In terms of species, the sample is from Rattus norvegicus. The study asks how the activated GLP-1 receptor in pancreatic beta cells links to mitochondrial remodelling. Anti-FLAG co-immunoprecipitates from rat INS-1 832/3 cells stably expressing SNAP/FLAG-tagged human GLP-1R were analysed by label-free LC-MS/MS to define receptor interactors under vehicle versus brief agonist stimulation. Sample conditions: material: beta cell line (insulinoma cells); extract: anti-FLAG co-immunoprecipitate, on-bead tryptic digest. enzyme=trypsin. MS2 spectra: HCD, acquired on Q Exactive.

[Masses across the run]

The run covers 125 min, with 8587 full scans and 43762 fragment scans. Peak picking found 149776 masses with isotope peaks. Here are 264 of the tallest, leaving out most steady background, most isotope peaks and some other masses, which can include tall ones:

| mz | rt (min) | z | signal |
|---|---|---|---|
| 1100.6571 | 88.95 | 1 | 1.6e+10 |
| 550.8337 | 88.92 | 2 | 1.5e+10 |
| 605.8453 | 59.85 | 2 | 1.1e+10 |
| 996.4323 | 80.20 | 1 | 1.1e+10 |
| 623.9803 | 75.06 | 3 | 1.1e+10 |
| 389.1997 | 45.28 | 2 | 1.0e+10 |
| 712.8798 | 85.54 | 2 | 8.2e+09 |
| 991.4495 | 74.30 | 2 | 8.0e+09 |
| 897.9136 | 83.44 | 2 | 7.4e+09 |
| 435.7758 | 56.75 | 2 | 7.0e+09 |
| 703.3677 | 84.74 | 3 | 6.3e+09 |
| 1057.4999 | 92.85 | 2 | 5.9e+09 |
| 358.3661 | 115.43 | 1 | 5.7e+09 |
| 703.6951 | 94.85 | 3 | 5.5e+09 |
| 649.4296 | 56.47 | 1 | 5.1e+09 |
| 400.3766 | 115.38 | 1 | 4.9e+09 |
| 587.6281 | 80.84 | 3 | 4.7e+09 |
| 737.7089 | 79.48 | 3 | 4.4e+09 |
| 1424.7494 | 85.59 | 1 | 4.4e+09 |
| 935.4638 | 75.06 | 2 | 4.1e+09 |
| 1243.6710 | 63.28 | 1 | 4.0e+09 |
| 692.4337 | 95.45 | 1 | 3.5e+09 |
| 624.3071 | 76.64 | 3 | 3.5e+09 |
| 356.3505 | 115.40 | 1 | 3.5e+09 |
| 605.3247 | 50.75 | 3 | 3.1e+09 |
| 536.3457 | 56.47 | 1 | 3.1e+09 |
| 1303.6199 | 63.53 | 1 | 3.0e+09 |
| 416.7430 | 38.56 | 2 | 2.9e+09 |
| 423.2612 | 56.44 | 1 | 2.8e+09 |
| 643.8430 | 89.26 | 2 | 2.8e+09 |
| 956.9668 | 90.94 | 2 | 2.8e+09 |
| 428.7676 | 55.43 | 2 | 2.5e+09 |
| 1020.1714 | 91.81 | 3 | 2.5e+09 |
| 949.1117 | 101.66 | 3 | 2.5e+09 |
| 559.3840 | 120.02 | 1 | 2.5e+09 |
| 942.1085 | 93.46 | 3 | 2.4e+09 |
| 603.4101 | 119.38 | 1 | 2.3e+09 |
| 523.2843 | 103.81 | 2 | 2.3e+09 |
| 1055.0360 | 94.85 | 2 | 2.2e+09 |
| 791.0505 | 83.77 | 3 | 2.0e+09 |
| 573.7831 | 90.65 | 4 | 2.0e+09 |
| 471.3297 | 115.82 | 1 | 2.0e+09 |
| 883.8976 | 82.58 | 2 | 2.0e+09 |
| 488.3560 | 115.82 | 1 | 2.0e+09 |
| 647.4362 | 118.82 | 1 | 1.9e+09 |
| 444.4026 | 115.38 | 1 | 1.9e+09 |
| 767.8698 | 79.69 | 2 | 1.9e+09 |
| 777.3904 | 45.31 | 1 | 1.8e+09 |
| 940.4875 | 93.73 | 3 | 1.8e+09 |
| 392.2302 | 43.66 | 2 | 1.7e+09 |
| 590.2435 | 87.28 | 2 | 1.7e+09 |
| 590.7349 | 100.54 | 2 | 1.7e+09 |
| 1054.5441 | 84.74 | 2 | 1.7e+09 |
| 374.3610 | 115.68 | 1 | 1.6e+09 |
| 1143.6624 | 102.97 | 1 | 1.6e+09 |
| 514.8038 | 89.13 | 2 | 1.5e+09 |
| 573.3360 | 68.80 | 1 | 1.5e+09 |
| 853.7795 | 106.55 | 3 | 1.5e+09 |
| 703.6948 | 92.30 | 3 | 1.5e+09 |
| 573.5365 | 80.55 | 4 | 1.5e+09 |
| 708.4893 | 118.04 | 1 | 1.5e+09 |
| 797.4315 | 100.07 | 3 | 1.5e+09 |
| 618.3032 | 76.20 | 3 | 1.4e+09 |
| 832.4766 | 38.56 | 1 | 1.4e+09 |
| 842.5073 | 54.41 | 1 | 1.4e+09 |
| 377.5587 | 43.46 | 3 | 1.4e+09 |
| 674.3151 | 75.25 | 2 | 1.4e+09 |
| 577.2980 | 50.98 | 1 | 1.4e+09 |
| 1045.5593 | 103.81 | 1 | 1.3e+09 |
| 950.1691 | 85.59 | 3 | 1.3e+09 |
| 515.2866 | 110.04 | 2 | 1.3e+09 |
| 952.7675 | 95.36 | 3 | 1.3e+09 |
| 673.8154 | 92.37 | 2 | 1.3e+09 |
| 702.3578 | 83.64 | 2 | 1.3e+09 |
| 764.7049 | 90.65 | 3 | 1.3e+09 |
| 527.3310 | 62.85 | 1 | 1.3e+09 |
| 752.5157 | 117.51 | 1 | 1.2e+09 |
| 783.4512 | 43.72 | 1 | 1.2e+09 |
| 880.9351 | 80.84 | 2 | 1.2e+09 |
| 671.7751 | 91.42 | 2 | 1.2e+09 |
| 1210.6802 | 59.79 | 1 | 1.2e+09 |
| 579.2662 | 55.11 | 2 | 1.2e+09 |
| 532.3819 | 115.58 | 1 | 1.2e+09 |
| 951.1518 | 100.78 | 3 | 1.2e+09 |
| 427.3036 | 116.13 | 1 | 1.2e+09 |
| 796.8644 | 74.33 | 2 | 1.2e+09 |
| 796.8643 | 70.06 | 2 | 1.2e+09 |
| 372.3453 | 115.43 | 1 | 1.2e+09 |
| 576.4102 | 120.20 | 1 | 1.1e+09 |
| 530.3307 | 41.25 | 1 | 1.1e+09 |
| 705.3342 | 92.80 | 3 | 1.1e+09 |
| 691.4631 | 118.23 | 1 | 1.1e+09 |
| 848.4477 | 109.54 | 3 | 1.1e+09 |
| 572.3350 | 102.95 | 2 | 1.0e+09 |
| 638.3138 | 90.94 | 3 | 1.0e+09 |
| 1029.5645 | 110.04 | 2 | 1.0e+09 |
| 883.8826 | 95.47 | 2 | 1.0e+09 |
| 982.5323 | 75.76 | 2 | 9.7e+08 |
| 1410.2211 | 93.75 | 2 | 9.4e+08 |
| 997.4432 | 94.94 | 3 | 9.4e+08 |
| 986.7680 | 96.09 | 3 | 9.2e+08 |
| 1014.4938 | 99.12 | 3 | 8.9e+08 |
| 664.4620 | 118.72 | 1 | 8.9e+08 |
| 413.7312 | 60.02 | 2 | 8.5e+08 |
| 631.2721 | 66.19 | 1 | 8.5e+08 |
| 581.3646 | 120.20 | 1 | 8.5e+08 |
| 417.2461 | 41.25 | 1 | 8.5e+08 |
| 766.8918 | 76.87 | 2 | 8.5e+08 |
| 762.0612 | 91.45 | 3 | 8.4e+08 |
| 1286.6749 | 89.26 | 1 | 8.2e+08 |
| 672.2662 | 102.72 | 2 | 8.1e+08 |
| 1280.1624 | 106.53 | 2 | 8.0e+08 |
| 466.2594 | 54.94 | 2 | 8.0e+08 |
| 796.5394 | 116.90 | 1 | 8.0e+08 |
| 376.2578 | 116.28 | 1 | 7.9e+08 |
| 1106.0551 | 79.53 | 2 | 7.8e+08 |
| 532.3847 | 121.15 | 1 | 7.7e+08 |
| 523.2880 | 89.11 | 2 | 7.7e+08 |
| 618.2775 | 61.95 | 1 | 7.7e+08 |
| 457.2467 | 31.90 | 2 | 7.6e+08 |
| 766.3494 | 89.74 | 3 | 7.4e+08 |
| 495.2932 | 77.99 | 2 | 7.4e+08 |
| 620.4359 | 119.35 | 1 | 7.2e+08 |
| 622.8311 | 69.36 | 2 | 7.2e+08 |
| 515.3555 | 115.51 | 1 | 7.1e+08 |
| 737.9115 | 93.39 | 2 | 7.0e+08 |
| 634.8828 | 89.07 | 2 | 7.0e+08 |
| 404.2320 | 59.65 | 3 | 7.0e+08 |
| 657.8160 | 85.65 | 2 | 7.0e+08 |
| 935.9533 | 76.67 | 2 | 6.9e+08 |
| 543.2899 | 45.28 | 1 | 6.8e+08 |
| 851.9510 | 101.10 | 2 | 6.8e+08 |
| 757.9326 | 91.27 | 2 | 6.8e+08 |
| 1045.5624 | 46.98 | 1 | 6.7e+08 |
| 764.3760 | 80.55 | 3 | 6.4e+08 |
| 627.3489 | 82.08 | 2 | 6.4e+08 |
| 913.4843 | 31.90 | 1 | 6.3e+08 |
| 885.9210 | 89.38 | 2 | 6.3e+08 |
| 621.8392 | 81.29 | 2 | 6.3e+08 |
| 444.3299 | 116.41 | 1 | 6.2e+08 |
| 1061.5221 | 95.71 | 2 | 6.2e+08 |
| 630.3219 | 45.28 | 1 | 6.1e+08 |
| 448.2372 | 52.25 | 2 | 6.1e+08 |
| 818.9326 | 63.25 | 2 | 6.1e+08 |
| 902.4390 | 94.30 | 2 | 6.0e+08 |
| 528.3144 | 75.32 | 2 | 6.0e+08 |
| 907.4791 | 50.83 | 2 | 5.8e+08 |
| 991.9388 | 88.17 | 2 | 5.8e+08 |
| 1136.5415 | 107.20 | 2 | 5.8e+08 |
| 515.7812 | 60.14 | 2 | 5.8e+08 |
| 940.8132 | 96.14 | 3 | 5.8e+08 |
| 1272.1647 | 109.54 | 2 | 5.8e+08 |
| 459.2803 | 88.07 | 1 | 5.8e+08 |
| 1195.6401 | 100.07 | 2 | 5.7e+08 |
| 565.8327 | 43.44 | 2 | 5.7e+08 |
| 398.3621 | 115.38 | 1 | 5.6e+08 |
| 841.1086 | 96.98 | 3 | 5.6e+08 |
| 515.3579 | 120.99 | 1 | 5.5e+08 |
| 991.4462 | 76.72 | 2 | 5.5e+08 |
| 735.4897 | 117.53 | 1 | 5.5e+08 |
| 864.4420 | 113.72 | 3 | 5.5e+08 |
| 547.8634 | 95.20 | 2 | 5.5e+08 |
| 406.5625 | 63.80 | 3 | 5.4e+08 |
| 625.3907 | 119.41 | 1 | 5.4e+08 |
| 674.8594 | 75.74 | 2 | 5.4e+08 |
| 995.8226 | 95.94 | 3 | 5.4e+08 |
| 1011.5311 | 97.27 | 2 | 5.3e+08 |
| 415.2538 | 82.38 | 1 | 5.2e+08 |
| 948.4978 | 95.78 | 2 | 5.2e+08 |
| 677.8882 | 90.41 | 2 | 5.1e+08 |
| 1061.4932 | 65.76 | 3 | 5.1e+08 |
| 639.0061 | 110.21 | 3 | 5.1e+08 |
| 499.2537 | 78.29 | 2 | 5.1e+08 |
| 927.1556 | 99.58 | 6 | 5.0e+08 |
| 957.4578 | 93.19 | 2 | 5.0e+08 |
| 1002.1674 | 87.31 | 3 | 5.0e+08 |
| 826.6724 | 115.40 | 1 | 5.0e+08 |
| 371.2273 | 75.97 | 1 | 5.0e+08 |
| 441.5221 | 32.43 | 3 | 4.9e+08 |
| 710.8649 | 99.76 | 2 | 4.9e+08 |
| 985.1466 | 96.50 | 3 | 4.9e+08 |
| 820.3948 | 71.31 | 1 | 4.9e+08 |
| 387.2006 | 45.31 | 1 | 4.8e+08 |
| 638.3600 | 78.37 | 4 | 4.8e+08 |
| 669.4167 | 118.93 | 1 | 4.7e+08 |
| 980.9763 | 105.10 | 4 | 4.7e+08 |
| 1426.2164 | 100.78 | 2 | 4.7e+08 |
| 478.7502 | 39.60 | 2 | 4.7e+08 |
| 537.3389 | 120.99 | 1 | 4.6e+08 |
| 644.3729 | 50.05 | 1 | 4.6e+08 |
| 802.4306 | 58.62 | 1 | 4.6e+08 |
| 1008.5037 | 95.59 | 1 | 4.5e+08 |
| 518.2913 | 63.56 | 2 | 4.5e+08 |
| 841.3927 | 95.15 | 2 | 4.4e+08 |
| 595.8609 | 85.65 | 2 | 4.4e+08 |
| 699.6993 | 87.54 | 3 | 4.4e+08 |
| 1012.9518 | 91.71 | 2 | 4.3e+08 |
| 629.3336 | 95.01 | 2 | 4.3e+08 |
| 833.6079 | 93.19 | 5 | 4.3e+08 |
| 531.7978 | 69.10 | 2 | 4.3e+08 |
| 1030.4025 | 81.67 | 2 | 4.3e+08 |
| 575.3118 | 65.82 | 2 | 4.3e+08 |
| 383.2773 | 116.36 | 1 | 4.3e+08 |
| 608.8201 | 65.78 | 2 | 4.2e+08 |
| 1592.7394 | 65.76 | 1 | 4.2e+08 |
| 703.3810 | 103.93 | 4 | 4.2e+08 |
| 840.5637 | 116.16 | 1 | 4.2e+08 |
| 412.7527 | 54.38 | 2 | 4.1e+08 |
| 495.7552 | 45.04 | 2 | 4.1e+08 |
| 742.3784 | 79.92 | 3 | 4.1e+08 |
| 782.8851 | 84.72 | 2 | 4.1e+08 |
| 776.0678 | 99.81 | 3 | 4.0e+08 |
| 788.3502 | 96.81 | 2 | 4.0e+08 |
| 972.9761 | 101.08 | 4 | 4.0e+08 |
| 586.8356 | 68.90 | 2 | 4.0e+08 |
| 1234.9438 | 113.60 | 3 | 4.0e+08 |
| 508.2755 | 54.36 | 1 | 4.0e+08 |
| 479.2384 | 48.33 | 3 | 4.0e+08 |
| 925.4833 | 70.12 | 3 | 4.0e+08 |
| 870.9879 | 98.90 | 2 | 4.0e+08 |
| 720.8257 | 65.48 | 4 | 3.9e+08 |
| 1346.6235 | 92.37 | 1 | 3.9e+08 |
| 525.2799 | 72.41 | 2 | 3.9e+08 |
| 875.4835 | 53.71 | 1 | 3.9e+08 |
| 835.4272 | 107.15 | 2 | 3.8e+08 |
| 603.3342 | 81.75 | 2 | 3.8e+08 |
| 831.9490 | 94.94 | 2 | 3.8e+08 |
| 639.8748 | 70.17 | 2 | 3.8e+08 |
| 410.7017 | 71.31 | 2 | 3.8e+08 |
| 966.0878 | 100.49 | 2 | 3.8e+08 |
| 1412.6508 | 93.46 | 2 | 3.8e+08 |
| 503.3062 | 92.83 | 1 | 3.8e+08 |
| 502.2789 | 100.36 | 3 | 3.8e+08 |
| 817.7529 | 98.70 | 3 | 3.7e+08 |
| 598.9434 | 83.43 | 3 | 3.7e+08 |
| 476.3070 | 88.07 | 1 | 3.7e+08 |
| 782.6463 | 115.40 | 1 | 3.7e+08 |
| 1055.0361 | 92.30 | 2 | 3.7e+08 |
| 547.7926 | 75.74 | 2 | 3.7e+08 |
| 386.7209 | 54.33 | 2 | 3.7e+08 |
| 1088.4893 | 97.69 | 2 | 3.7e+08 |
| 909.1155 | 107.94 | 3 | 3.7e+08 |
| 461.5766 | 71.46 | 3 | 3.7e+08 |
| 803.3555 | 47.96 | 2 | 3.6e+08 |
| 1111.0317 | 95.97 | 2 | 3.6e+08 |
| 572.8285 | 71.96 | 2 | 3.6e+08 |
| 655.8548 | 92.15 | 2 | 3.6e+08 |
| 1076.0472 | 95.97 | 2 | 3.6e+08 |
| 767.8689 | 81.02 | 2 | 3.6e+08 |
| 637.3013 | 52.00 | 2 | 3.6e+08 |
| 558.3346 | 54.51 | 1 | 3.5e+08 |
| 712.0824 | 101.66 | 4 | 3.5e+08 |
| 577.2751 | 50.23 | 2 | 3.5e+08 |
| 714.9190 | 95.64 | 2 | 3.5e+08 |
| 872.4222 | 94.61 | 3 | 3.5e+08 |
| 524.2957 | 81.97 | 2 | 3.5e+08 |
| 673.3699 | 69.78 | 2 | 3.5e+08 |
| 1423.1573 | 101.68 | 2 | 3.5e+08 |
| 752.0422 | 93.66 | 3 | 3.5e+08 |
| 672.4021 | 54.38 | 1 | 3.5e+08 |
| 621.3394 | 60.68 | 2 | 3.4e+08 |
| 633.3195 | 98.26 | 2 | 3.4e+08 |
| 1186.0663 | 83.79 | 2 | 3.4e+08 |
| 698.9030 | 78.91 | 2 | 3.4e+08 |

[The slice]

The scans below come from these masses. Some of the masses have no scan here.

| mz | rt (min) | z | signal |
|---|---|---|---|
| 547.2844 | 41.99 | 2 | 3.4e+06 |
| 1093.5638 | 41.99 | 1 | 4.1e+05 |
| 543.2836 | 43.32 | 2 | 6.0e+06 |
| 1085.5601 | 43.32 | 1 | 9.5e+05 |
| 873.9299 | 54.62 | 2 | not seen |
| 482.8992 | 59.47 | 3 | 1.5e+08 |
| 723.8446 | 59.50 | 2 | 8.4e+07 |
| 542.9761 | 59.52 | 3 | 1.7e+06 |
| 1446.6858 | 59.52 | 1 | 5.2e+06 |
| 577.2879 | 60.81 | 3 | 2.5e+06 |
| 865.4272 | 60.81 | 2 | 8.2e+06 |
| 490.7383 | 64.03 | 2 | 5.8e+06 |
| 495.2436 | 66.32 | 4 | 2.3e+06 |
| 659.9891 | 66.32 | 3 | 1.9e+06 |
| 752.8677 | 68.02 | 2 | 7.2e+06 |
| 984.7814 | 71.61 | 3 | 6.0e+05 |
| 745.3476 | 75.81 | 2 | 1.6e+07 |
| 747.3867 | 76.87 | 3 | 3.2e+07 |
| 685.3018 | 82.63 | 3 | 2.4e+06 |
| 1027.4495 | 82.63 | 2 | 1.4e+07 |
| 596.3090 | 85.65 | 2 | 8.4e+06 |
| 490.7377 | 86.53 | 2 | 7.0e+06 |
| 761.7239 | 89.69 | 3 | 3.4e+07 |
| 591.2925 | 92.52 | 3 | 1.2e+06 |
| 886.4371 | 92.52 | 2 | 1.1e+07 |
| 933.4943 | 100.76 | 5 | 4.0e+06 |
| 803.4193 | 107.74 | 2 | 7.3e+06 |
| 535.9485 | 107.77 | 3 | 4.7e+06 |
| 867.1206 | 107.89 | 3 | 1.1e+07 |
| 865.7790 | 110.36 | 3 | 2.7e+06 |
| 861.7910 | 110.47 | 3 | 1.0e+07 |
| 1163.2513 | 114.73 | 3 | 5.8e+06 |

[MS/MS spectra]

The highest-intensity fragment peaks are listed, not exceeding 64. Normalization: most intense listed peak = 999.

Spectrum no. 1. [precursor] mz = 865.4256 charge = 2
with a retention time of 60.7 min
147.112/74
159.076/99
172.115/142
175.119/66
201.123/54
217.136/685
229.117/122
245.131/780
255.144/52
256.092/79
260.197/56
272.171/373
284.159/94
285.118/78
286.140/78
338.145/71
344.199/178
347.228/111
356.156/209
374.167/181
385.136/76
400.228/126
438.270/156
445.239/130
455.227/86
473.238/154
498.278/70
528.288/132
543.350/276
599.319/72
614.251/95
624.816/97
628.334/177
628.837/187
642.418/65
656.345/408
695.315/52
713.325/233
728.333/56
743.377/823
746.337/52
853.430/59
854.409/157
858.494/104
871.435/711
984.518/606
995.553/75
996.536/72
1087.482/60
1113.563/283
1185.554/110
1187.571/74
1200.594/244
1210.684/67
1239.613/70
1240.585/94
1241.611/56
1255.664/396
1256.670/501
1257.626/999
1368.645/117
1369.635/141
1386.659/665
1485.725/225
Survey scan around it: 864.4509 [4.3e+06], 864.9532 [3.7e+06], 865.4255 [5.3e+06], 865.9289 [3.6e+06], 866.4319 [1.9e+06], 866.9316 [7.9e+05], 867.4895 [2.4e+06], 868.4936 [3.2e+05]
Sequence: MLVEGSELQSGAQQPR
Match confidence: high
Assignments:
175.12	y1
272.17	y2
400.23	y3
528.29	y4
599.32	y5
656.35	y6
743.38	y7
871.44	y8
984.52	y9
1113.56	y10
1200.59	y11
1386.66	y13
1485.73	y14
245.13	b2
344.20	b3
473.24	b4
746.34	b7
255.14	y2-NH3
853.43	y8-H2O
854.41	y8-NH3
1239.61	y12-H2O
1240.59	y12-NH3
1368.65	y13-H2O
1369.64	y13-NH3
455.23	b4-H2O
728.33	b7-H2O
217.14	a2
201.12	VE-CO internal
229.12	VE internal
286.14	VEG internal
Probably mixed in: SAASGVPYHSEVPVSLK, charge 2, m/z 864.45; its peaks: y1 147.11, b2 159.08, y2 260.20, y3 347.23, b5 374.17, y5 543.35, y6 642.42, y8 858.49, y9 995.55, b12 1185.55, y11 1255.66

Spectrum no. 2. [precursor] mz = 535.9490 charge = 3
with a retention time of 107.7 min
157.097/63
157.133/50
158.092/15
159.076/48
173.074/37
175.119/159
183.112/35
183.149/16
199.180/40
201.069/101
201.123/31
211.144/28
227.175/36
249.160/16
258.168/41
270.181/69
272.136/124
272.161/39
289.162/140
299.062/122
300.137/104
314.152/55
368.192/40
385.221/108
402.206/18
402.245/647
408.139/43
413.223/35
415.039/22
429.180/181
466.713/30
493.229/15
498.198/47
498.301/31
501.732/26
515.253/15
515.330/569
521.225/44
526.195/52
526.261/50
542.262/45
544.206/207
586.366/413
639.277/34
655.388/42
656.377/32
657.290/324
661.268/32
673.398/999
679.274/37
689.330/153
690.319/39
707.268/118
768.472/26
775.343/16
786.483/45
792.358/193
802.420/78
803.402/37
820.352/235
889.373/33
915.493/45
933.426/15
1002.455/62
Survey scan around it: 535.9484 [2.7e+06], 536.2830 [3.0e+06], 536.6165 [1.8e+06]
Sequence: LPCVEDYLSAILNR
Match confidence: very high
Assignments:
175.12	y1
289.16	y2
402.25	y3
515.33	y4
258.17	y4 2+
586.37	y5
673.40	y6
786.48	y7
211.14	b2
314.15	b3
413.22	b4
542.26	b5
657.29	b6
820.35	b7
158.09	y1-NH3
272.14	y2-NH3
385.22	y3-NH3
498.30	y4-NH3
655.39	y6-H2O
656.38	y6-NH3
768.47	y7-H2O
639.28	b6-H2O
1002.46	b9-H2O
183.15	a2
792.36	a7
159.08	SA internal
173.07	PC-CO internal
183.11	LS-H2O internal
199.18	IL-CO internal
201.07	PC internal
201.12	LS internal
227.18	IL internal
272.16	LSA internal
300.14	PCV internal
408.14	EDY internal
429.18	PCVE internal
521.23	EDYL internal
544.21	PCVED internal
707.27	PCVEDY internal

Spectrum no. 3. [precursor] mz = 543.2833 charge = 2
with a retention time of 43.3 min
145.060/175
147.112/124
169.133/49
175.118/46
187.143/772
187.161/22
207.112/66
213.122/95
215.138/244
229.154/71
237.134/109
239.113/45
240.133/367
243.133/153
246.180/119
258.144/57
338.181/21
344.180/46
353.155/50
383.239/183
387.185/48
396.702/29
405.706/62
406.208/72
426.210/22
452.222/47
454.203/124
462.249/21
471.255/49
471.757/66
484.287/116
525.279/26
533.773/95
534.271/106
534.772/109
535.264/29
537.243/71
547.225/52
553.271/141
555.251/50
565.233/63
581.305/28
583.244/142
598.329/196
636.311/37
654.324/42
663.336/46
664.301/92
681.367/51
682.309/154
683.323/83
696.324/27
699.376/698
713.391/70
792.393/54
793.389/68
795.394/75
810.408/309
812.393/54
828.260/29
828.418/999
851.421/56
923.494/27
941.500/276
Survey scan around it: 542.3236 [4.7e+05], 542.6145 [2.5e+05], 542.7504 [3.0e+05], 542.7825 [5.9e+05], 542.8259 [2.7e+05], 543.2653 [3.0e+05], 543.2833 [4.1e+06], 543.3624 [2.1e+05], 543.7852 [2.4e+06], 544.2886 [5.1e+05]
Sequence: (carb)-TLETNTHVK
Match confidence: high
Assignments:
147.11	y1
246.18	y2
383.24	y3
484.29	y4
598.33	y5
699.38	y6
828.42	y7
941.50	y8
471.26	y8 2+
145.06	b1
258.14	b2
387.19	b3
229.15	y2-NH3
581.31	y5-NH3
681.37	y6-H2O
810.41	y7-H2O
405.71	y7-H2O 2+
923.49	y8-H2O
462.25	y8-H2O 2+
240.13	b2-H2O
534.27	prec-H2O 2+
534.77	prec-NH3 2+
215.14	LE-CO internal
237.13	HV internal
239.11	TH internal
243.13	LE internal
338.18	THV internal
344.18	LET internal
353.16	NTH internal
452.22	NTHV internal
454.20	TNTH internal

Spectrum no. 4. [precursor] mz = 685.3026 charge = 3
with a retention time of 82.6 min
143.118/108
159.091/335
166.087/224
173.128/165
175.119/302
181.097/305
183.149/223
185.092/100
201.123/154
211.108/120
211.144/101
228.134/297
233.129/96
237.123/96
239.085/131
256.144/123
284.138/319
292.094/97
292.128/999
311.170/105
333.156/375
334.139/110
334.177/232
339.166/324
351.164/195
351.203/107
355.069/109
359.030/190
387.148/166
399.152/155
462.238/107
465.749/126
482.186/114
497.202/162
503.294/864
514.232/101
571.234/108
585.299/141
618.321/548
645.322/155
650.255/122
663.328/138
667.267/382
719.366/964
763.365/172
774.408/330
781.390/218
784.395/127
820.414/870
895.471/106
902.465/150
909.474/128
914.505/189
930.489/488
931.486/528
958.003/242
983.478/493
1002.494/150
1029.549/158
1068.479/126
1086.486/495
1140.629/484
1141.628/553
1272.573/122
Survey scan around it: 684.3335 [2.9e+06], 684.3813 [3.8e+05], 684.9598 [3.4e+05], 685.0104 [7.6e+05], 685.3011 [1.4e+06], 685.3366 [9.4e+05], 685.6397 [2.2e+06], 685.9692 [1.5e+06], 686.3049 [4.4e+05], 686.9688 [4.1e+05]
Sequence: NPDGETAPWCYTTDSQLR
Match confidence: high
Assignments:
175.12	y1
503.29	y4
618.32	y5
719.37	y6
820.41	y7
983.48	y8
1086.49	y9
1272.57	y10
1068.48	y9-H2O
667.27	b7-H2O
387.15	PWC internal
399.15	PDGE internal
571.23	PDGETA internal
159.09	imm. W

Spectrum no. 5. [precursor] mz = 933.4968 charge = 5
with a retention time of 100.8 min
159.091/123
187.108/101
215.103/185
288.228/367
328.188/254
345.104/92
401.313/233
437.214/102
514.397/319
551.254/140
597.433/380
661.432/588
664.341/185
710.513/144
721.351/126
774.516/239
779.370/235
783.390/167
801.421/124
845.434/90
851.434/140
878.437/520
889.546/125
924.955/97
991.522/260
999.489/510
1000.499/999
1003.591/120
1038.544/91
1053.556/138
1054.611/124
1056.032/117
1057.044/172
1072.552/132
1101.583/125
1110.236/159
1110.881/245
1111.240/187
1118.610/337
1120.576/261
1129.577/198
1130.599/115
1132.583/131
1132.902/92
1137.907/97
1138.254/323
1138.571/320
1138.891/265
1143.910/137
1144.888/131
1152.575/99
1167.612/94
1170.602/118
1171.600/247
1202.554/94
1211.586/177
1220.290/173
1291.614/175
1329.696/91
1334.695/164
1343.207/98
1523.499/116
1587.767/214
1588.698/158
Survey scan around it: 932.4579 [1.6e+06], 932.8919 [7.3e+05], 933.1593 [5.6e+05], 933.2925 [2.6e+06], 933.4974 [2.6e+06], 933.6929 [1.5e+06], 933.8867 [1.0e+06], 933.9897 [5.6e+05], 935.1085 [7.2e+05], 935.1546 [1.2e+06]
Sequence: no reliable match

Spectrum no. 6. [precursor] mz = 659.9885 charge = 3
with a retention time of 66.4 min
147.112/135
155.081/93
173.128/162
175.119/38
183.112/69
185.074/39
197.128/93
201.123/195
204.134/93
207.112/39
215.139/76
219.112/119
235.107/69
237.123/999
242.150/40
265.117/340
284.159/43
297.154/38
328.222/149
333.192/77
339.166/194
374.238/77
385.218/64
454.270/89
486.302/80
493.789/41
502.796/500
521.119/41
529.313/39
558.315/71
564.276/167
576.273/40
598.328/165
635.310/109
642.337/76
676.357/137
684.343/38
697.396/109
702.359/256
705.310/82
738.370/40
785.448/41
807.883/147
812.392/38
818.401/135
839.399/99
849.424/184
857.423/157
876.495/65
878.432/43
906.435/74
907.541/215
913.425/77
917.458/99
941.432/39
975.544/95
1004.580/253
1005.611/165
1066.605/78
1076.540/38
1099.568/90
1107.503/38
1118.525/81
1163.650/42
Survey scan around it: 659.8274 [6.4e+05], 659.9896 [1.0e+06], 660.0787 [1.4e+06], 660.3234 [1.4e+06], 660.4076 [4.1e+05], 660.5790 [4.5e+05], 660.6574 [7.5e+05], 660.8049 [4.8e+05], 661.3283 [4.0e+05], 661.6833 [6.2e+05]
Sequence: TYVGPMTEHLFPGYHTK
Match confidence: high
Assignments:
147.11	y1
385.22	y3
702.36	y6
849.42	y7
1099.57	y9
807.88	y14 2+
857.42	y15 2+
265.12	b2
684.34	y6-H2O
237.12	a2

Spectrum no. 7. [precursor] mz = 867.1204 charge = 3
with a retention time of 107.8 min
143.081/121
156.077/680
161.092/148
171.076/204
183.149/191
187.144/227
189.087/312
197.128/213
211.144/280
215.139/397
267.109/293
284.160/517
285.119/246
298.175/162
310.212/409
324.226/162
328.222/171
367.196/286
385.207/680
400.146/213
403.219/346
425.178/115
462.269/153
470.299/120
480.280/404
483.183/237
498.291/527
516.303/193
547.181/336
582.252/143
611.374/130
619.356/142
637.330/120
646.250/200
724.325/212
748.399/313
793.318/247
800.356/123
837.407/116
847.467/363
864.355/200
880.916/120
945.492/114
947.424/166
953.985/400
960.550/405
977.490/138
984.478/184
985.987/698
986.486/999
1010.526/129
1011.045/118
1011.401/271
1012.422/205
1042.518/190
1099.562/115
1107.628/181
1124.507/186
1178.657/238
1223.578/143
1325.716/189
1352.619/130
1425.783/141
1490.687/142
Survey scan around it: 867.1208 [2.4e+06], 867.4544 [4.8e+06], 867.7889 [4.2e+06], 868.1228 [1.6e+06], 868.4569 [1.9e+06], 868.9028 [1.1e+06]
Sequence: STLTLIPLLGTHEVIFAFVM(ox)DEH
Match confidence: very high
Assignments:
156.08	y1
285.12	y2
400.15	y3
547.18	y4
646.25	y5
793.32	y6
864.36	y7
1124.51	y9
1223.58	y10
1352.62	y11
880.92	y15 2+
985.99	y17 2+
189.09	b2
403.22	b4
516.30	b5
267.11	y2-H2O
483.18	y4-CH4SO
582.25	y5-CH4SO
800.36	y7-CH4SO
947.42	y8-CH4SO
953.99	y17-CH4SO 2+
171.08	b2-H2O
284.16	b3-H2O
385.21	b4-H2O
498.29	b5-H2O
611.37	b6-H2O
161.09	a2
183.15	IP-CO internal
187.14	TL-CO internal
197.13	TL-H2O internal
211.14	IP internal
215.14	TL internal
310.21	LTL-H2O internal
324.23	LIP internal
328.22	LTL internal
425.18	GTHE internal
619.36	PLLGTH internal
986.49	y17 2+ M+1

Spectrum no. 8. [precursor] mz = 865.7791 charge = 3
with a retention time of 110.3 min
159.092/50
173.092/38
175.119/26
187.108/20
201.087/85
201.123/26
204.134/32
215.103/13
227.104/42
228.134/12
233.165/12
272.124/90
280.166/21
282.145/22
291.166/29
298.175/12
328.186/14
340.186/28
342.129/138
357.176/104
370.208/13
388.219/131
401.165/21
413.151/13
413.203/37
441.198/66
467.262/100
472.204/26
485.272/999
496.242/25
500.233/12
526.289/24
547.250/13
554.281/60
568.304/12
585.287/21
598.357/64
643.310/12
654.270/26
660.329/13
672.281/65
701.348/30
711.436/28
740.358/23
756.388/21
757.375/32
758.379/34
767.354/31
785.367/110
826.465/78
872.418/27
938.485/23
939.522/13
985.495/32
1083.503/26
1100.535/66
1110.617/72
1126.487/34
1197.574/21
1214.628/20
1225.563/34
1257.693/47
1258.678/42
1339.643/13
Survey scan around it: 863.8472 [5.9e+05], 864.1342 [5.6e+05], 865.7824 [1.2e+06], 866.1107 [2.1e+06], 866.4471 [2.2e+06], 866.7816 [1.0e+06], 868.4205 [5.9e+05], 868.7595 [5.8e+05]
Sequence: AEALDDGLPEDVLFGNLDLLPPSGK
Match confidence: very high
Assignments:
204.13	y2
291.17	y3
388.22	y4
485.27	y5
598.36	y6
711.44	y7
826.47	y8
1110.62	y11
1257.69	y12
201.09	b2
272.12	b3
500.23	b5
672.28	b7
785.37	b8
1126.49	b11
1225.56	b12
187.11	y2-NH3
370.21	y4-H2O
467.26	y5-H2O
654.27	b7-H2O
767.35	b8-H2O
173.09	a2
757.38	a8
215.10	DV internal
227.10	PE internal
228.13	NL internal
282.15	PPS internal
328.19	DVL internal
340.19	LPE internal
342.13	PED internal
401.17	LDDG internal
441.20	PEDV internal
554.28	PEDVL internal
701.35	PEDVLF internal

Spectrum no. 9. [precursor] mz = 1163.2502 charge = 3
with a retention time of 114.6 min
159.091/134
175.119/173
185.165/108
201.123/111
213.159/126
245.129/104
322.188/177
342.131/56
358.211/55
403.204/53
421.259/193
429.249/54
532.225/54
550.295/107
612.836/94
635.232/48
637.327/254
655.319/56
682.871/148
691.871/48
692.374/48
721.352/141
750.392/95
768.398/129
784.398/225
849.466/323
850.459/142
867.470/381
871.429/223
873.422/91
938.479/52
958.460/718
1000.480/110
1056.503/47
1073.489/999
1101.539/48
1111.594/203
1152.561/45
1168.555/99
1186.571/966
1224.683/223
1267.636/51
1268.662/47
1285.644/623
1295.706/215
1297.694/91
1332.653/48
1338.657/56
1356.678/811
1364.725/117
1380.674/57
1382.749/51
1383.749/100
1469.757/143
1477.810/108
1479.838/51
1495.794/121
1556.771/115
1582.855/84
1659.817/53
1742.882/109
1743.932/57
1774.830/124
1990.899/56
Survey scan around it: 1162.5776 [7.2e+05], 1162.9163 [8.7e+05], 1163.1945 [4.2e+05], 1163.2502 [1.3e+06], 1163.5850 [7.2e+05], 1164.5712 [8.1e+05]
Sequence: LVFSPHSVPFLASLSEDCSLAVLDSSFSEVFR with an M+2 precursor
Match confidence: very high
Assignments:
175.12	y1
322.19	y2
421.26	y3
550.30	y4
637.33	y5
784.40	y6
871.43	y7
958.46	y8
1073.49	y9
1186.57	y10
1285.64	y11
1356.68	y12
1469.76	y13
1556.77	y14
1659.82	y15
1774.83	y16
1990.90	y18
213.16	b2
768.40	b7
867.47	b8
1111.59	b10
1224.68	b11
612.84	b11 2+
1295.71	b12
1382.75	b13
691.87	b13 2+
1582.86	b15
1168.56	y10-H2O
1267.64	y11-H2O
1338.66	y12-H2O
429.25	b4-H2O
750.39	b7-H2O
849.47	b8-H2O
1364.73	b13-H2O
682.87	b13-H2O 2+
1477.81	b14-H2O
185.17	a2
201.12	SL internal
245.13	PF internal
358.21	PFL internal
692.37	b13 2+ M+1
1383.75	b13 M+1

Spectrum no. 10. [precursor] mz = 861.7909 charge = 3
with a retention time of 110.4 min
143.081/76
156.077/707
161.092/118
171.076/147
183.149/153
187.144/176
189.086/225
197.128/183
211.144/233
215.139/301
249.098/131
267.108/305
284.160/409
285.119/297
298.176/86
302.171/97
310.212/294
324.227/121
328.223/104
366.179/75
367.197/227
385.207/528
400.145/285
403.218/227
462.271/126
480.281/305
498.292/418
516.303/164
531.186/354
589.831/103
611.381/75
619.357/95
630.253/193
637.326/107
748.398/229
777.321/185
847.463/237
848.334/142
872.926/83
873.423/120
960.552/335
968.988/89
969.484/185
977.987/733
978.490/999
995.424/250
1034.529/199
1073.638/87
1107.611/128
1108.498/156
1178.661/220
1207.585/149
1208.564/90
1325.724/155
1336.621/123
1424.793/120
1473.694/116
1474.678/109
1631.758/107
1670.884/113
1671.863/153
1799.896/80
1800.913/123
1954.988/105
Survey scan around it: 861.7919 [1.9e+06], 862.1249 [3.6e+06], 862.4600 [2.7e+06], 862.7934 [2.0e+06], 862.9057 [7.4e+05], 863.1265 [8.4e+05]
Against scan 7, the neutral mass is about 15.99 Da lighter. Recurring here: scan 7's b2, b4, b5, y1, y2 and y3. Moved by the same mass: that scan's y4 to 531.19, y5 to 630.25, y6 to 777.32, y10 to 1207.59, y11 to 1336.62.
Sequence: STLTLIPLLGTHEVIFAFVMDEH
Match confidence: very high
Assignments:
156.08	y1
285.12	y2
400.15	y3
531.19	y4
630.25	y5
777.32	y6
995.42	y8
1207.59	y10
1336.62	y11
1473.69	y12
1631.76	y14
872.93	y15 2+
1954.99	y17
977.99	y17 2+
1034.53	y18 2+
189.09	b2
302.17	b3
403.22	b4
516.30	b5
267.11	y2-H2O
968.99	y17-H2O 2+
171.08	b2-H2O
284.16	b3-H2O
385.21	b4-H2O
498.29	b5-H2O
611.38	b6-H2O
161.09	a2
183.15	IP-CO internal
187.14	TL-CO internal
197.13	TL-H2O internal
211.14	IP internal
215.14	TL internal
310.21	LTL-H2O internal
324.23	LIP internal
328.22	LTL internal
366.18	HEV internal
619.36	PLLGTH internal
873.42	y15 2+ M+1
969.48	y17-H2O 2+ M+1
978.49	y17 2+ M+1

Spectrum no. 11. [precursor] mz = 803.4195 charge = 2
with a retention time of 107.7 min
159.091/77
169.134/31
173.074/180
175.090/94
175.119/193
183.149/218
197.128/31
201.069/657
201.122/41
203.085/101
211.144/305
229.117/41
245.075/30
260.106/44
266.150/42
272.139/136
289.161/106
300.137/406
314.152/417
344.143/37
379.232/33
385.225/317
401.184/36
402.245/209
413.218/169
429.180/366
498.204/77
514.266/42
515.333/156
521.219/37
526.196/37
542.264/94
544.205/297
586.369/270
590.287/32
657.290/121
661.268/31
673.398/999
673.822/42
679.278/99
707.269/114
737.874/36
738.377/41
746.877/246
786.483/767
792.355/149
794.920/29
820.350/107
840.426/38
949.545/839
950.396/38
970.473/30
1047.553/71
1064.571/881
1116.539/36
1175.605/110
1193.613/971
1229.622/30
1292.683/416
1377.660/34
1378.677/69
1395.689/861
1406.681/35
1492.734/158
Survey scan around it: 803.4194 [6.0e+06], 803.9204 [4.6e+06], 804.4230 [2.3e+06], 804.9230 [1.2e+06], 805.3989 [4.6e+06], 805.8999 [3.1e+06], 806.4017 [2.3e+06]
Same neutral mass as scan 2, at another charge and at about the same time. Recurring here: that scan's b7, y1, y2, y3, y4, y5, y6 and y7.
Sequence: LPCVEDYLSAILNR
Match confidence: very high
Assignments:
175.12	y1
289.16	y2
402.25	y3
515.33	y4
586.37	y5
673.40	y6
786.48	y7
949.55	y8
1064.57	y9
1193.61	y10
1292.68	y11
1395.69	y12
1492.73	y13
746.88	y13 2+
211.14	b2
314.15	b3
413.22	b4
542.26	b5
657.29	b6
820.35	b7
1047.55	y9-NH3
1175.61	y10-H2O
1378.68	y12-NH3
737.87	y13-H2O 2+
183.15	a2
385.23	a4
514.27	a5
792.36	a7
173.07	PC-CO internal
175.09	CV-CO internal
201.07	PC internal
201.12	LS internal
203.09	CV internal
229.12	VE internal
245.08	ED internal
300.14	PCV internal
344.14	VED internal
429.18	PCVE internal
544.21	PCVED internal
707.27	PCVEDY internal
738.38	y13-H2O 2+ M+1

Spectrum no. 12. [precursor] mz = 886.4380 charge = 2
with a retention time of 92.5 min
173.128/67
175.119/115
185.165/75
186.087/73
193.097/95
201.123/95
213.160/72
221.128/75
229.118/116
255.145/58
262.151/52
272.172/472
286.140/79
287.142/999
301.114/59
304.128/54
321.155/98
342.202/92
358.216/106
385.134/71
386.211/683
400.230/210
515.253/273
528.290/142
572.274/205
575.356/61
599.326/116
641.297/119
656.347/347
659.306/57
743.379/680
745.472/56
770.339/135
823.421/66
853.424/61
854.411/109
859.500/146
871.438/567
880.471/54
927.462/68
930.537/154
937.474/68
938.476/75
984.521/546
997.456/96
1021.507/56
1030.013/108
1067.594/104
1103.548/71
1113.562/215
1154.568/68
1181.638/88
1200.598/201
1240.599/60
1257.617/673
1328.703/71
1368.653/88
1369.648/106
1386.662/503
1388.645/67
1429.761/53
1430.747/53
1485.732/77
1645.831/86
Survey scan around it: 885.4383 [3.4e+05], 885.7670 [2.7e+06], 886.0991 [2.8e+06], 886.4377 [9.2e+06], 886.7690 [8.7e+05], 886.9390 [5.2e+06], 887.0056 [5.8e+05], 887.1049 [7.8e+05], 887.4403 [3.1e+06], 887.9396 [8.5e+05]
Against scan 1, this peptide measures about 42.02 Da heavier. The peaks in common include that scan's y6, y7, y8, y9, y10, y11, y13 and y14. Shifted by that mass: scan 1's b4 to 515.25.
Sequence: (ac)-MLVEGSELQSGAQQPR
Match confidence: very high
Assignments:
175.12	y1
272.17	y2
400.23	y3
528.29	y4
599.33	y5
656.35	y6
743.38	y7
871.44	y8
984.52	y9
1113.56	y10
1200.60	y11
1257.62	y12
1386.66	y13
1485.73	y14
287.14	b2
386.21	b3
515.25	b4
572.27	b5
659.31	b6
255.15	y2-NH3
853.42	y8-H2O
854.41	y8-NH3
1240.60	y12-NH3
1368.65	y13-H2O
641.30	b6-H2O
770.34	b7-H2O
358.22	a3
185.17	LV-CO internal
201.12	VE-CO internal
213.16	LV internal
229.12	VE internal
286.14	VEG internal
342.20	LVE internal
1369.65	y13-H2O M+1

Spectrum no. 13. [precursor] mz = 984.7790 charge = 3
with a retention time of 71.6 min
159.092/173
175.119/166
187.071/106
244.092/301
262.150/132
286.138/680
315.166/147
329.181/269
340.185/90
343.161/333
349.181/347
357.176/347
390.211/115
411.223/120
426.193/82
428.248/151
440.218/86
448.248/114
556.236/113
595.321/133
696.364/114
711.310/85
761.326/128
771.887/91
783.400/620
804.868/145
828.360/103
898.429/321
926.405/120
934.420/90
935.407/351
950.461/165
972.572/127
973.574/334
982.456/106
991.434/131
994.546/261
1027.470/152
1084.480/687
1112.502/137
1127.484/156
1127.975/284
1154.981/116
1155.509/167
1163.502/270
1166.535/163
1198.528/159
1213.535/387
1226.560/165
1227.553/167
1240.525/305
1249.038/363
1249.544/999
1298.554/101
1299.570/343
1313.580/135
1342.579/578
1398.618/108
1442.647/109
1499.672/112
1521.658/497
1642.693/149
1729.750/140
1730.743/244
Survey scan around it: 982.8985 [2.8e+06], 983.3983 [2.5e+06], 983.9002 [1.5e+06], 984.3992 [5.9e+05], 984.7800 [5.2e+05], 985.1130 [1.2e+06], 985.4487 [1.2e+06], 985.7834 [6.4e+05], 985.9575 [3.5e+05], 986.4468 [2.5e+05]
Sequence: IGDAVTAASWNHSSNVEEGEDSTFVSSR
Match confidence: very high
Assignments:
175.12	y1
262.15	y2
349.18	y3
448.25	y4
595.32	y5
696.36	y6
783.40	y7
898.43	y8
1027.47	y9
1084.48	y10
1213.54	y11
1342.58	y12
1642.69	y15
1729.75	y16
1127.48	y20 2+
1198.53	y22 2+
1249.04	y23 2+
286.14	b3
357.18	b4
1240.53	y23-NH3 2+
926.41	b18-NH3 2+
329.18	a4
187.07	DA internal
244.09	GDA internal
343.16	NVE internal
159.09	imm. W
1249.54	y23 2+ M+1
1730.74	y16 M+1

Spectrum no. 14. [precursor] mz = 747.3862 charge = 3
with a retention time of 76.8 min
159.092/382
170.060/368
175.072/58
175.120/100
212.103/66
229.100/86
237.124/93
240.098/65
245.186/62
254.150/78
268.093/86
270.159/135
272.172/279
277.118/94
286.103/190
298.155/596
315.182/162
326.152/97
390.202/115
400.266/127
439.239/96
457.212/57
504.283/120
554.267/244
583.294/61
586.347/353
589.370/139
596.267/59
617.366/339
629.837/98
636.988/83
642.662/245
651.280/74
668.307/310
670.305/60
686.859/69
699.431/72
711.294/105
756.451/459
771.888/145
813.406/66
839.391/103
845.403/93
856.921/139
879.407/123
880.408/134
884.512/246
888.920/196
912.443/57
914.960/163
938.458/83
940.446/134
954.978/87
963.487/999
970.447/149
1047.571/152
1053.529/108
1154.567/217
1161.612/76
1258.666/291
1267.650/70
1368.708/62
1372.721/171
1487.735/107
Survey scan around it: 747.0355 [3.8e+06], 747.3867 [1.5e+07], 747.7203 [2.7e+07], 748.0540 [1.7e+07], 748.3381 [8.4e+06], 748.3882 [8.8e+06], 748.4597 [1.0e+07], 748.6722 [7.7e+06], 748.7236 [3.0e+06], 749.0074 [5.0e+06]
Sequence: WKPPMIDNPNYQGIWKPR
Match confidence: very high
Assignments:
175.12	y1
272.17	y2
400.27	y3
586.35	y4
699.43	y5
756.45	y6
884.51	y7
1047.57	y8
1161.61	y9
1258.67	y10
629.84	y10 2+
1372.72	y11
686.86	y11 2+
1487.74	y12
914.96	y15 2+
963.49	y16 2+
642.66	y16 3+
315.18	b2
954.98	y16-NH3 2+
298.16	b2-NH3
670.31	b11-NH3 2+
212.10	NP internal
229.10	PM internal
326.15	PPM internal
439.24	PPMI internal
457.21	PMID internal
554.27	PPMID internal
668.31	PPMIDN internal
159.09	imm. W

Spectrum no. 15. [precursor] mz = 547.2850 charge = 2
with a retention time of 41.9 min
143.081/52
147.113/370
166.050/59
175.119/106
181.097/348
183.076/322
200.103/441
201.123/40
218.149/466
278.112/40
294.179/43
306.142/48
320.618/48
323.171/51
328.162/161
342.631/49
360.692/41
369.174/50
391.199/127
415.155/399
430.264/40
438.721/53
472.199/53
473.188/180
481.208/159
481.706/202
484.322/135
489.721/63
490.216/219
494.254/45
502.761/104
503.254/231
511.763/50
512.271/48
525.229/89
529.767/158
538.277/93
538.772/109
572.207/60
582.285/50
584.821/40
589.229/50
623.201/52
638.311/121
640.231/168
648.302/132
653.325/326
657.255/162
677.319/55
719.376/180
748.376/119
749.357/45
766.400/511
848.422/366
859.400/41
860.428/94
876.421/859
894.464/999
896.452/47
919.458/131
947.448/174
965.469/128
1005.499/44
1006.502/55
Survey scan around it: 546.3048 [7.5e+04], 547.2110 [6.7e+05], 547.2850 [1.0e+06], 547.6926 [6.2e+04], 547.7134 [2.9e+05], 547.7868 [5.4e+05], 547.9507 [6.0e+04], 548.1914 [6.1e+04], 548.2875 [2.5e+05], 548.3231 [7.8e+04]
Sequence: AQQLANVEAK + a sodium ion in place of a proton (+21.982 Da) (site open)
Match confidence: high
Assignments:
147.11	y1
218.15	y2
369.17	y3
582.29	y5
653.33	y6
766.40	y7
894.46	y8
511.76	y9 2+
200.10	b2
328.16	b3
876.42	b8
947.45	b9
201.12	y2-NH3
1005.50	y9-NH3
502.76	y9-H2O 2+
503.25	y9-NH3 2+
183.08	b2-NH3
848.42	a8
919.46	a9
538.28	prec-H2O 2+
538.77	prec-NH3 2+
1006.50	y9-NH3 M+1

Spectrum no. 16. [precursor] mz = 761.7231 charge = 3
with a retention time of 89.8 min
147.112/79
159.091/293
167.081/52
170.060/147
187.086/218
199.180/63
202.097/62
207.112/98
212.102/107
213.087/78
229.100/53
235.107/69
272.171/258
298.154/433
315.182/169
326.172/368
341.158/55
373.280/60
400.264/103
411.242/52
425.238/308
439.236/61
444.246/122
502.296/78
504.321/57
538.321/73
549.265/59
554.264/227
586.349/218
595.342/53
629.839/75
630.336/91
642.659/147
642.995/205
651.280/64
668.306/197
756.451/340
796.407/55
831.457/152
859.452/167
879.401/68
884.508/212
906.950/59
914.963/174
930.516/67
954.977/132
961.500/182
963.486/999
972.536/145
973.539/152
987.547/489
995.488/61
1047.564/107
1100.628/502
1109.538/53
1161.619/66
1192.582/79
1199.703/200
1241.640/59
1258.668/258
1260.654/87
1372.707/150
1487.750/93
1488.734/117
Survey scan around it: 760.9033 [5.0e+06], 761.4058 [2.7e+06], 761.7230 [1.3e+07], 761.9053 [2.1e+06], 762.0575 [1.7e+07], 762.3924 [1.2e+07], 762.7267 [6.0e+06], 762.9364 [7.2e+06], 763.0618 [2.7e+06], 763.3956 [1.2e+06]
Against scan 14, this peptide measures about 43.01 Da heavier. The peaks in common include that scan's y9, y10, y10 2+, y11, y12, y15 2+, y16 2+ and y16 3+.
Sequence: (carb)-WKPPMIDNPNYQGIWKPR
Match confidence: low
Competing matches: WK(carb)PPMIDNPNYQGIWKPR [very low]
Assignments (first sequence):
272.17	y2
400.26	y3
586.35	y4
756.45	y6
884.51	y7
1047.56	y8
1161.62	y9
1258.67	y10
629.84	y10 2+
1372.71	y11
1487.75	y12
914.96	y15 2+
963.49	y16 2+
642.66	y16 3+
796.41	b6
1241.64	y10-NH3
954.98	y16-NH3 2+
341.16	b2-NH3
202.10	a1
439.24	PPMI internal
554.26	PPMID internal
668.31	PPMIDN internal
159.09	imm. W
630.34	y10 2+ M+1
643.00	y16 3+ M+1

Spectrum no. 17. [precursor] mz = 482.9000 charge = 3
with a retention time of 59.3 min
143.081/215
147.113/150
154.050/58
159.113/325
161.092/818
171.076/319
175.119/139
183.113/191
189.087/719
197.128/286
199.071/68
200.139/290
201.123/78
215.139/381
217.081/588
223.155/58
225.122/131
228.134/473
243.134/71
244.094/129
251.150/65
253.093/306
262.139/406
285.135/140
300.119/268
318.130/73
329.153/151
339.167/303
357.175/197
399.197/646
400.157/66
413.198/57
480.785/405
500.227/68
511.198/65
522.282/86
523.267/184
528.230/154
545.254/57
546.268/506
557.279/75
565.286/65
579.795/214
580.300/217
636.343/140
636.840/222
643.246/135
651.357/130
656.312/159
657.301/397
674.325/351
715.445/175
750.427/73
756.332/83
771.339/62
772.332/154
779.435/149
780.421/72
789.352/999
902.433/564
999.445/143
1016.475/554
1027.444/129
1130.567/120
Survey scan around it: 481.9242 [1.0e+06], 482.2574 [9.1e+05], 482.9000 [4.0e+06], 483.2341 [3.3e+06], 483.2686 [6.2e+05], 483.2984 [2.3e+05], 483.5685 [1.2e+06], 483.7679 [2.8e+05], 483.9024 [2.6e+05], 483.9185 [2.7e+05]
Sequence: TSELNLDQFHDK
Match confidence: very high
Assignments:
147.11	y1
262.14	y2
399.20	y3
546.27	y4
674.33	y5
789.35	y6
902.43	y7
1016.48	y8
565.29	y9 2+
189.09	b2
318.13	b3
545.25	b5
656.31	y5-H2O
657.30	y5-NH3
329.15	y5-NH3 2+
771.34	y6-H2O
772.33	y6-NH3
999.45	y8-NH3
500.23	y8-NH3 2+
171.08	b2-H2O
300.12	b3-H2O
413.20	b4-H2O
528.23	b5-NH3
756.33	b7-NH3
161.09	a2
199.07	SE-H2O internal
200.14	LN-CO internal
215.14	EL-CO internal
217.08	SE internal
225.12	EL-H2O internal
228.13	LN internal
243.13	EL internal
244.09	DQ internal
253.09	HD internal
285.14	FH internal
339.17	ELN-H2O internal
357.18	ELN internal

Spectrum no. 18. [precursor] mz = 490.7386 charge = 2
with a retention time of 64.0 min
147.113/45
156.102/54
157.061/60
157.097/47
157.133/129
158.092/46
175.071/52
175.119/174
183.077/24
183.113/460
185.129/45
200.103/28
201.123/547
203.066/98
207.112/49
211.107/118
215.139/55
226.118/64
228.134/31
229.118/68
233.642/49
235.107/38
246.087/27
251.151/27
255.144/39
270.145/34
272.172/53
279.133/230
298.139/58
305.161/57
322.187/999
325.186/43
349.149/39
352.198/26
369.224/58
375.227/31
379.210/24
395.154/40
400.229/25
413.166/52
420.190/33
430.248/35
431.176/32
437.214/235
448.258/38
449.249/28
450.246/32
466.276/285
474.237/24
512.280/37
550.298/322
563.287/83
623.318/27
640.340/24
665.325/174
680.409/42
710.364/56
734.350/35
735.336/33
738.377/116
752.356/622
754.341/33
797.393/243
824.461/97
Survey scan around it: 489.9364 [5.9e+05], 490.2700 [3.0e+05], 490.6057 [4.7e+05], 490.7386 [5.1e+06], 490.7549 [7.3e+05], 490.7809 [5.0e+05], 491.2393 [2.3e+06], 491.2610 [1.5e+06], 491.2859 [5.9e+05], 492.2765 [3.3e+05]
Sequence: EVSDLDFR
Match confidence: moderate
Competing matches: DLSDLDFR [very low]
Assignments (first sequence):
175.12	y1
322.19	y2
437.21	y3
550.30	y4
665.33	y5
752.36	y6
229.12	b2
431.18	b4
158.09	y1-NH3
305.16	y2-NH3
420.19	y3-NH3
734.35	y6-H2O
735.34	y6-NH3
211.11	b2-H2O
298.14	b3-H2O
413.17	b4-H2O
201.12	a2
175.07	SD-CO internal
203.07	SD internal

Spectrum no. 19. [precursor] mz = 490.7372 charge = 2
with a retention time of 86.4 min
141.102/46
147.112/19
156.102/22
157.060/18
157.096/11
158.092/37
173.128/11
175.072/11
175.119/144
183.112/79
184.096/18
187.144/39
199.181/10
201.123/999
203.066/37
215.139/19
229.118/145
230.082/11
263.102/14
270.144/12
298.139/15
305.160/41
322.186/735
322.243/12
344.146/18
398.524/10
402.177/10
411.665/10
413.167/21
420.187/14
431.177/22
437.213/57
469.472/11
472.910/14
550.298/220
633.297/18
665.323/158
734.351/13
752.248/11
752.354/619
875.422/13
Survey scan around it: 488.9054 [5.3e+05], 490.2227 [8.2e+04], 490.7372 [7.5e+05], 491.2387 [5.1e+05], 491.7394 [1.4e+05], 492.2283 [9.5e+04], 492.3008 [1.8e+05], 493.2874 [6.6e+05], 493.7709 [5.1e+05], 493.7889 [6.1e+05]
Sequence: DLSDLDFR
Match confidence: moderate
Competing matches: EVSDLDFR [very low]
Assignments (first sequence):
175.12	y1
322.19	y2
437.21	y3
550.30	y4
665.32	y5
752.35	y6
229.12	b2
431.18	b4
158.09	y1-NH3
305.16	y2-NH3
420.19	y3-NH3
734.35	y6-H2O
298.14	b3-H2O
413.17	b4-H2O
201.12	a2
175.07	SD-CO internal
203.07	SD internal
263.10	DF internal
344.15	DLD internal

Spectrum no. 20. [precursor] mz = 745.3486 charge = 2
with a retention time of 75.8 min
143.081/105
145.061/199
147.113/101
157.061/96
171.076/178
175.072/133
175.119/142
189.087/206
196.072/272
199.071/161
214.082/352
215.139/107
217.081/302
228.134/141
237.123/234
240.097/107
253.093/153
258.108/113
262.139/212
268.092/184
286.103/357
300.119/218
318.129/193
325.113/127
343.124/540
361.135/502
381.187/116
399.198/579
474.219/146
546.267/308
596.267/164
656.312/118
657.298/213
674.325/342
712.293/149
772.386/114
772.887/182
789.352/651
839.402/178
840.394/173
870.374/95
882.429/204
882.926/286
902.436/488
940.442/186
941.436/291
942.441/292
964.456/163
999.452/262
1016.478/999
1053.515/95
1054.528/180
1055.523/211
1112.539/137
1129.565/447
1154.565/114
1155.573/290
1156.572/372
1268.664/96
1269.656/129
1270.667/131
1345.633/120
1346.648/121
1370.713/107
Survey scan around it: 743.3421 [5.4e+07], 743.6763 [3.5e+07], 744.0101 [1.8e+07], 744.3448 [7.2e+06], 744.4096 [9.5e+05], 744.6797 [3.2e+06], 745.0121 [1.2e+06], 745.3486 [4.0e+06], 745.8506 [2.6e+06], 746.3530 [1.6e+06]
Relative to scan 17, this peptide measures about 43.00 Da heavier. Recurring here: scan 17's y1, y2, y3, y4, y5, y6, y7 and y8. Moved by the same mass: that scan's b3 to 361.14.
Sequence: (carb)-TSELNLDQFHDK
Match confidence: high
Assignments:
147.11	y1
262.14	y2
399.20	y3
546.27	y4
674.33	y5
789.35	y6
902.44	y7
1016.48	y8
1129.57	y9
1345.63	y11
145.06	b1
361.14	b3
474.22	b4
381.19	y3-H2O
656.31	y5-H2O
657.30	y5-NH3
999.45	y8-NH3
1112.54	y9-NH3
214.08	b2-H2O
343.12	b3-H2O
189.09	SE-CO internal
199.07	SE-H2O internal
217.08	SE internal
228.13	LN internal
253.09	HD internal
1346.65	y11 M+1

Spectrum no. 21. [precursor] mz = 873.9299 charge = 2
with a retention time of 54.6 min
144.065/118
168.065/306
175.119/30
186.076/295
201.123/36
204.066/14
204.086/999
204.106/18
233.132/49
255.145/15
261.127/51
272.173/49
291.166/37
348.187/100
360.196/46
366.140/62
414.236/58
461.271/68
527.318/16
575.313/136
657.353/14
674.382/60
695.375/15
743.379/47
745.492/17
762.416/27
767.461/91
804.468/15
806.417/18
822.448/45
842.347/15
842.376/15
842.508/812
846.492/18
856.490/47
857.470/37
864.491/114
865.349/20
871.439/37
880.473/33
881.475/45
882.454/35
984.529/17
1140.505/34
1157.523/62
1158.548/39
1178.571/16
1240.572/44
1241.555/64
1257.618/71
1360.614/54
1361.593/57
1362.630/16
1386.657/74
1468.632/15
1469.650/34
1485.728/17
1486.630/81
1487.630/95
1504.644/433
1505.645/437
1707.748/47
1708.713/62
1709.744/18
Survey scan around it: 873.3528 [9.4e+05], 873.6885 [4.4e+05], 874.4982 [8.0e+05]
Sequence: M(ox)LVEGSELQSGAQQPR with an M+1 precursor
Match confidence: high
Assignments:
175.12	y1
272.17	y2
743.38	y7
871.44	y8
984.53	y9
1257.62	y12
1386.66	y13
1485.73	y14
261.13	b2
360.20	b3
255.15	y2-NH3
233.13	a2

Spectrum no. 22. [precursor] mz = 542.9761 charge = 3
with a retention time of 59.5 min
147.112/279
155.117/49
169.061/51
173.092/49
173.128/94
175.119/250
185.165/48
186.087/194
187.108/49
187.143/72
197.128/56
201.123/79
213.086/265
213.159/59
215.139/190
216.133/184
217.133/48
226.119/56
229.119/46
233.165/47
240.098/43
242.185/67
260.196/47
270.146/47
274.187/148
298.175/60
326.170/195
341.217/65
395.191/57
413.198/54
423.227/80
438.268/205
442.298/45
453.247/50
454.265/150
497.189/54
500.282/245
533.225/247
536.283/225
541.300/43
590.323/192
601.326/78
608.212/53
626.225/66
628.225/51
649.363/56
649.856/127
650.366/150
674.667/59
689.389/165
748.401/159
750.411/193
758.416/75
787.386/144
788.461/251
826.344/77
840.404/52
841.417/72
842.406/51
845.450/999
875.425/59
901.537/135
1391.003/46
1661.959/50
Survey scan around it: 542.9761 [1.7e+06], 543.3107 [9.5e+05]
Sequence: LSKPDLKPFTPEVR
Match confidence: very high
Assignments:
175.12	y1
274.19	y2
500.28	y4
601.33	y5
748.40	y6
845.45	y7
423.23	y7 2+
649.86	y11 2+
201.12	b2
541.30	b5
173.13	a2
326.17	PDL internal
454.27	KPDL internal

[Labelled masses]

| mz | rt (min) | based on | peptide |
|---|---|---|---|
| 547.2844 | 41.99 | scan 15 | AQQLANVEAK + a sodium ion in place of a proton (+21.982 Da) (site open) |
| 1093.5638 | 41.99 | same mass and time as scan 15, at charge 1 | AQQLANVEAK, carrying a sodium ion in place of a proton (+21.982 Da) at an undetermined site |
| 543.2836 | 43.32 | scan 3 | (carb)-TLETNTHVK |
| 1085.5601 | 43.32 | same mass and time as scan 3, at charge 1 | (carb)-TLETNTHVK |
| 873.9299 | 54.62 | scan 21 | M(ox)LVEGSELQSGAQQPR with an M+1 precursor |
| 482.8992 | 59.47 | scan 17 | TSELNLDQFHDK |
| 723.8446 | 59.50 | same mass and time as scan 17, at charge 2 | TSELNLDQFHDK |
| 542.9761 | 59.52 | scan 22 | LSKPDLKPFTPEVR |
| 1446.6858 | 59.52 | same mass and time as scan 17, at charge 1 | TSELNLDQFHDK |
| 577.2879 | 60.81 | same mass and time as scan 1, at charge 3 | MLVEGSELQSGAQQPR |
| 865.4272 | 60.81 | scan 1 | MLVEGSELQSGAQQPR |
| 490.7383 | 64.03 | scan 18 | EVSDLDFR (uncertain) |
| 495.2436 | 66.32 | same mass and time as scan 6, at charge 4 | TYVGPMTEHLFPGYHTK |
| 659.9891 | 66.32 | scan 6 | TYVGPMTEHLFPGYHTK |
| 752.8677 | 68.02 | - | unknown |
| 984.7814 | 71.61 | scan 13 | IGDAVTAASWNHSSNVEEGEDSTFVSSR |
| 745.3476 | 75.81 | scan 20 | (carb)-TSELNLDQFHDK |
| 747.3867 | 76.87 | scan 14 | WKPPMIDNPNYQGIWKPR |
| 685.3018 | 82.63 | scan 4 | NPDGETAPWCYTTDSQLR |
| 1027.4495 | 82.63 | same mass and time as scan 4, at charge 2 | NPDGETAPWCYTTDSQLR |
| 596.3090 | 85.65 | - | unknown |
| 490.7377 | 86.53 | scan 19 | DLSDLDFR (uncertain) |
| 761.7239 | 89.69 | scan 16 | (carb)-WKPPMIDNPNYQGIWKPR (site uncertain) |
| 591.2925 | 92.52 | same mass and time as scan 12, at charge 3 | (ac)-MLVEGSELQSGAQQPR |
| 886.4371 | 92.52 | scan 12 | (ac)-MLVEGSELQSGAQQPR |
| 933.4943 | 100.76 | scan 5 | unknown |
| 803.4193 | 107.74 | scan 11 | LPCVEDYLSAILNR |
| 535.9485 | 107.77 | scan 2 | LPCVEDYLSAILNR |
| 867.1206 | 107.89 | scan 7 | STLTLIPLLGTHEVIFAFVM(ox)DEH |
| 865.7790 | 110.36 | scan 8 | AEALDDGLPEDVLFGNLDLLPPSGK |
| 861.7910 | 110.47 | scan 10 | STLTLIPLLGTHEVIFAFVMDEH |
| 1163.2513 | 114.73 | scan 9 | LVFSPHSVPFLASLSEDCSLAVLDSSFSEVFR with an M+2 precursor |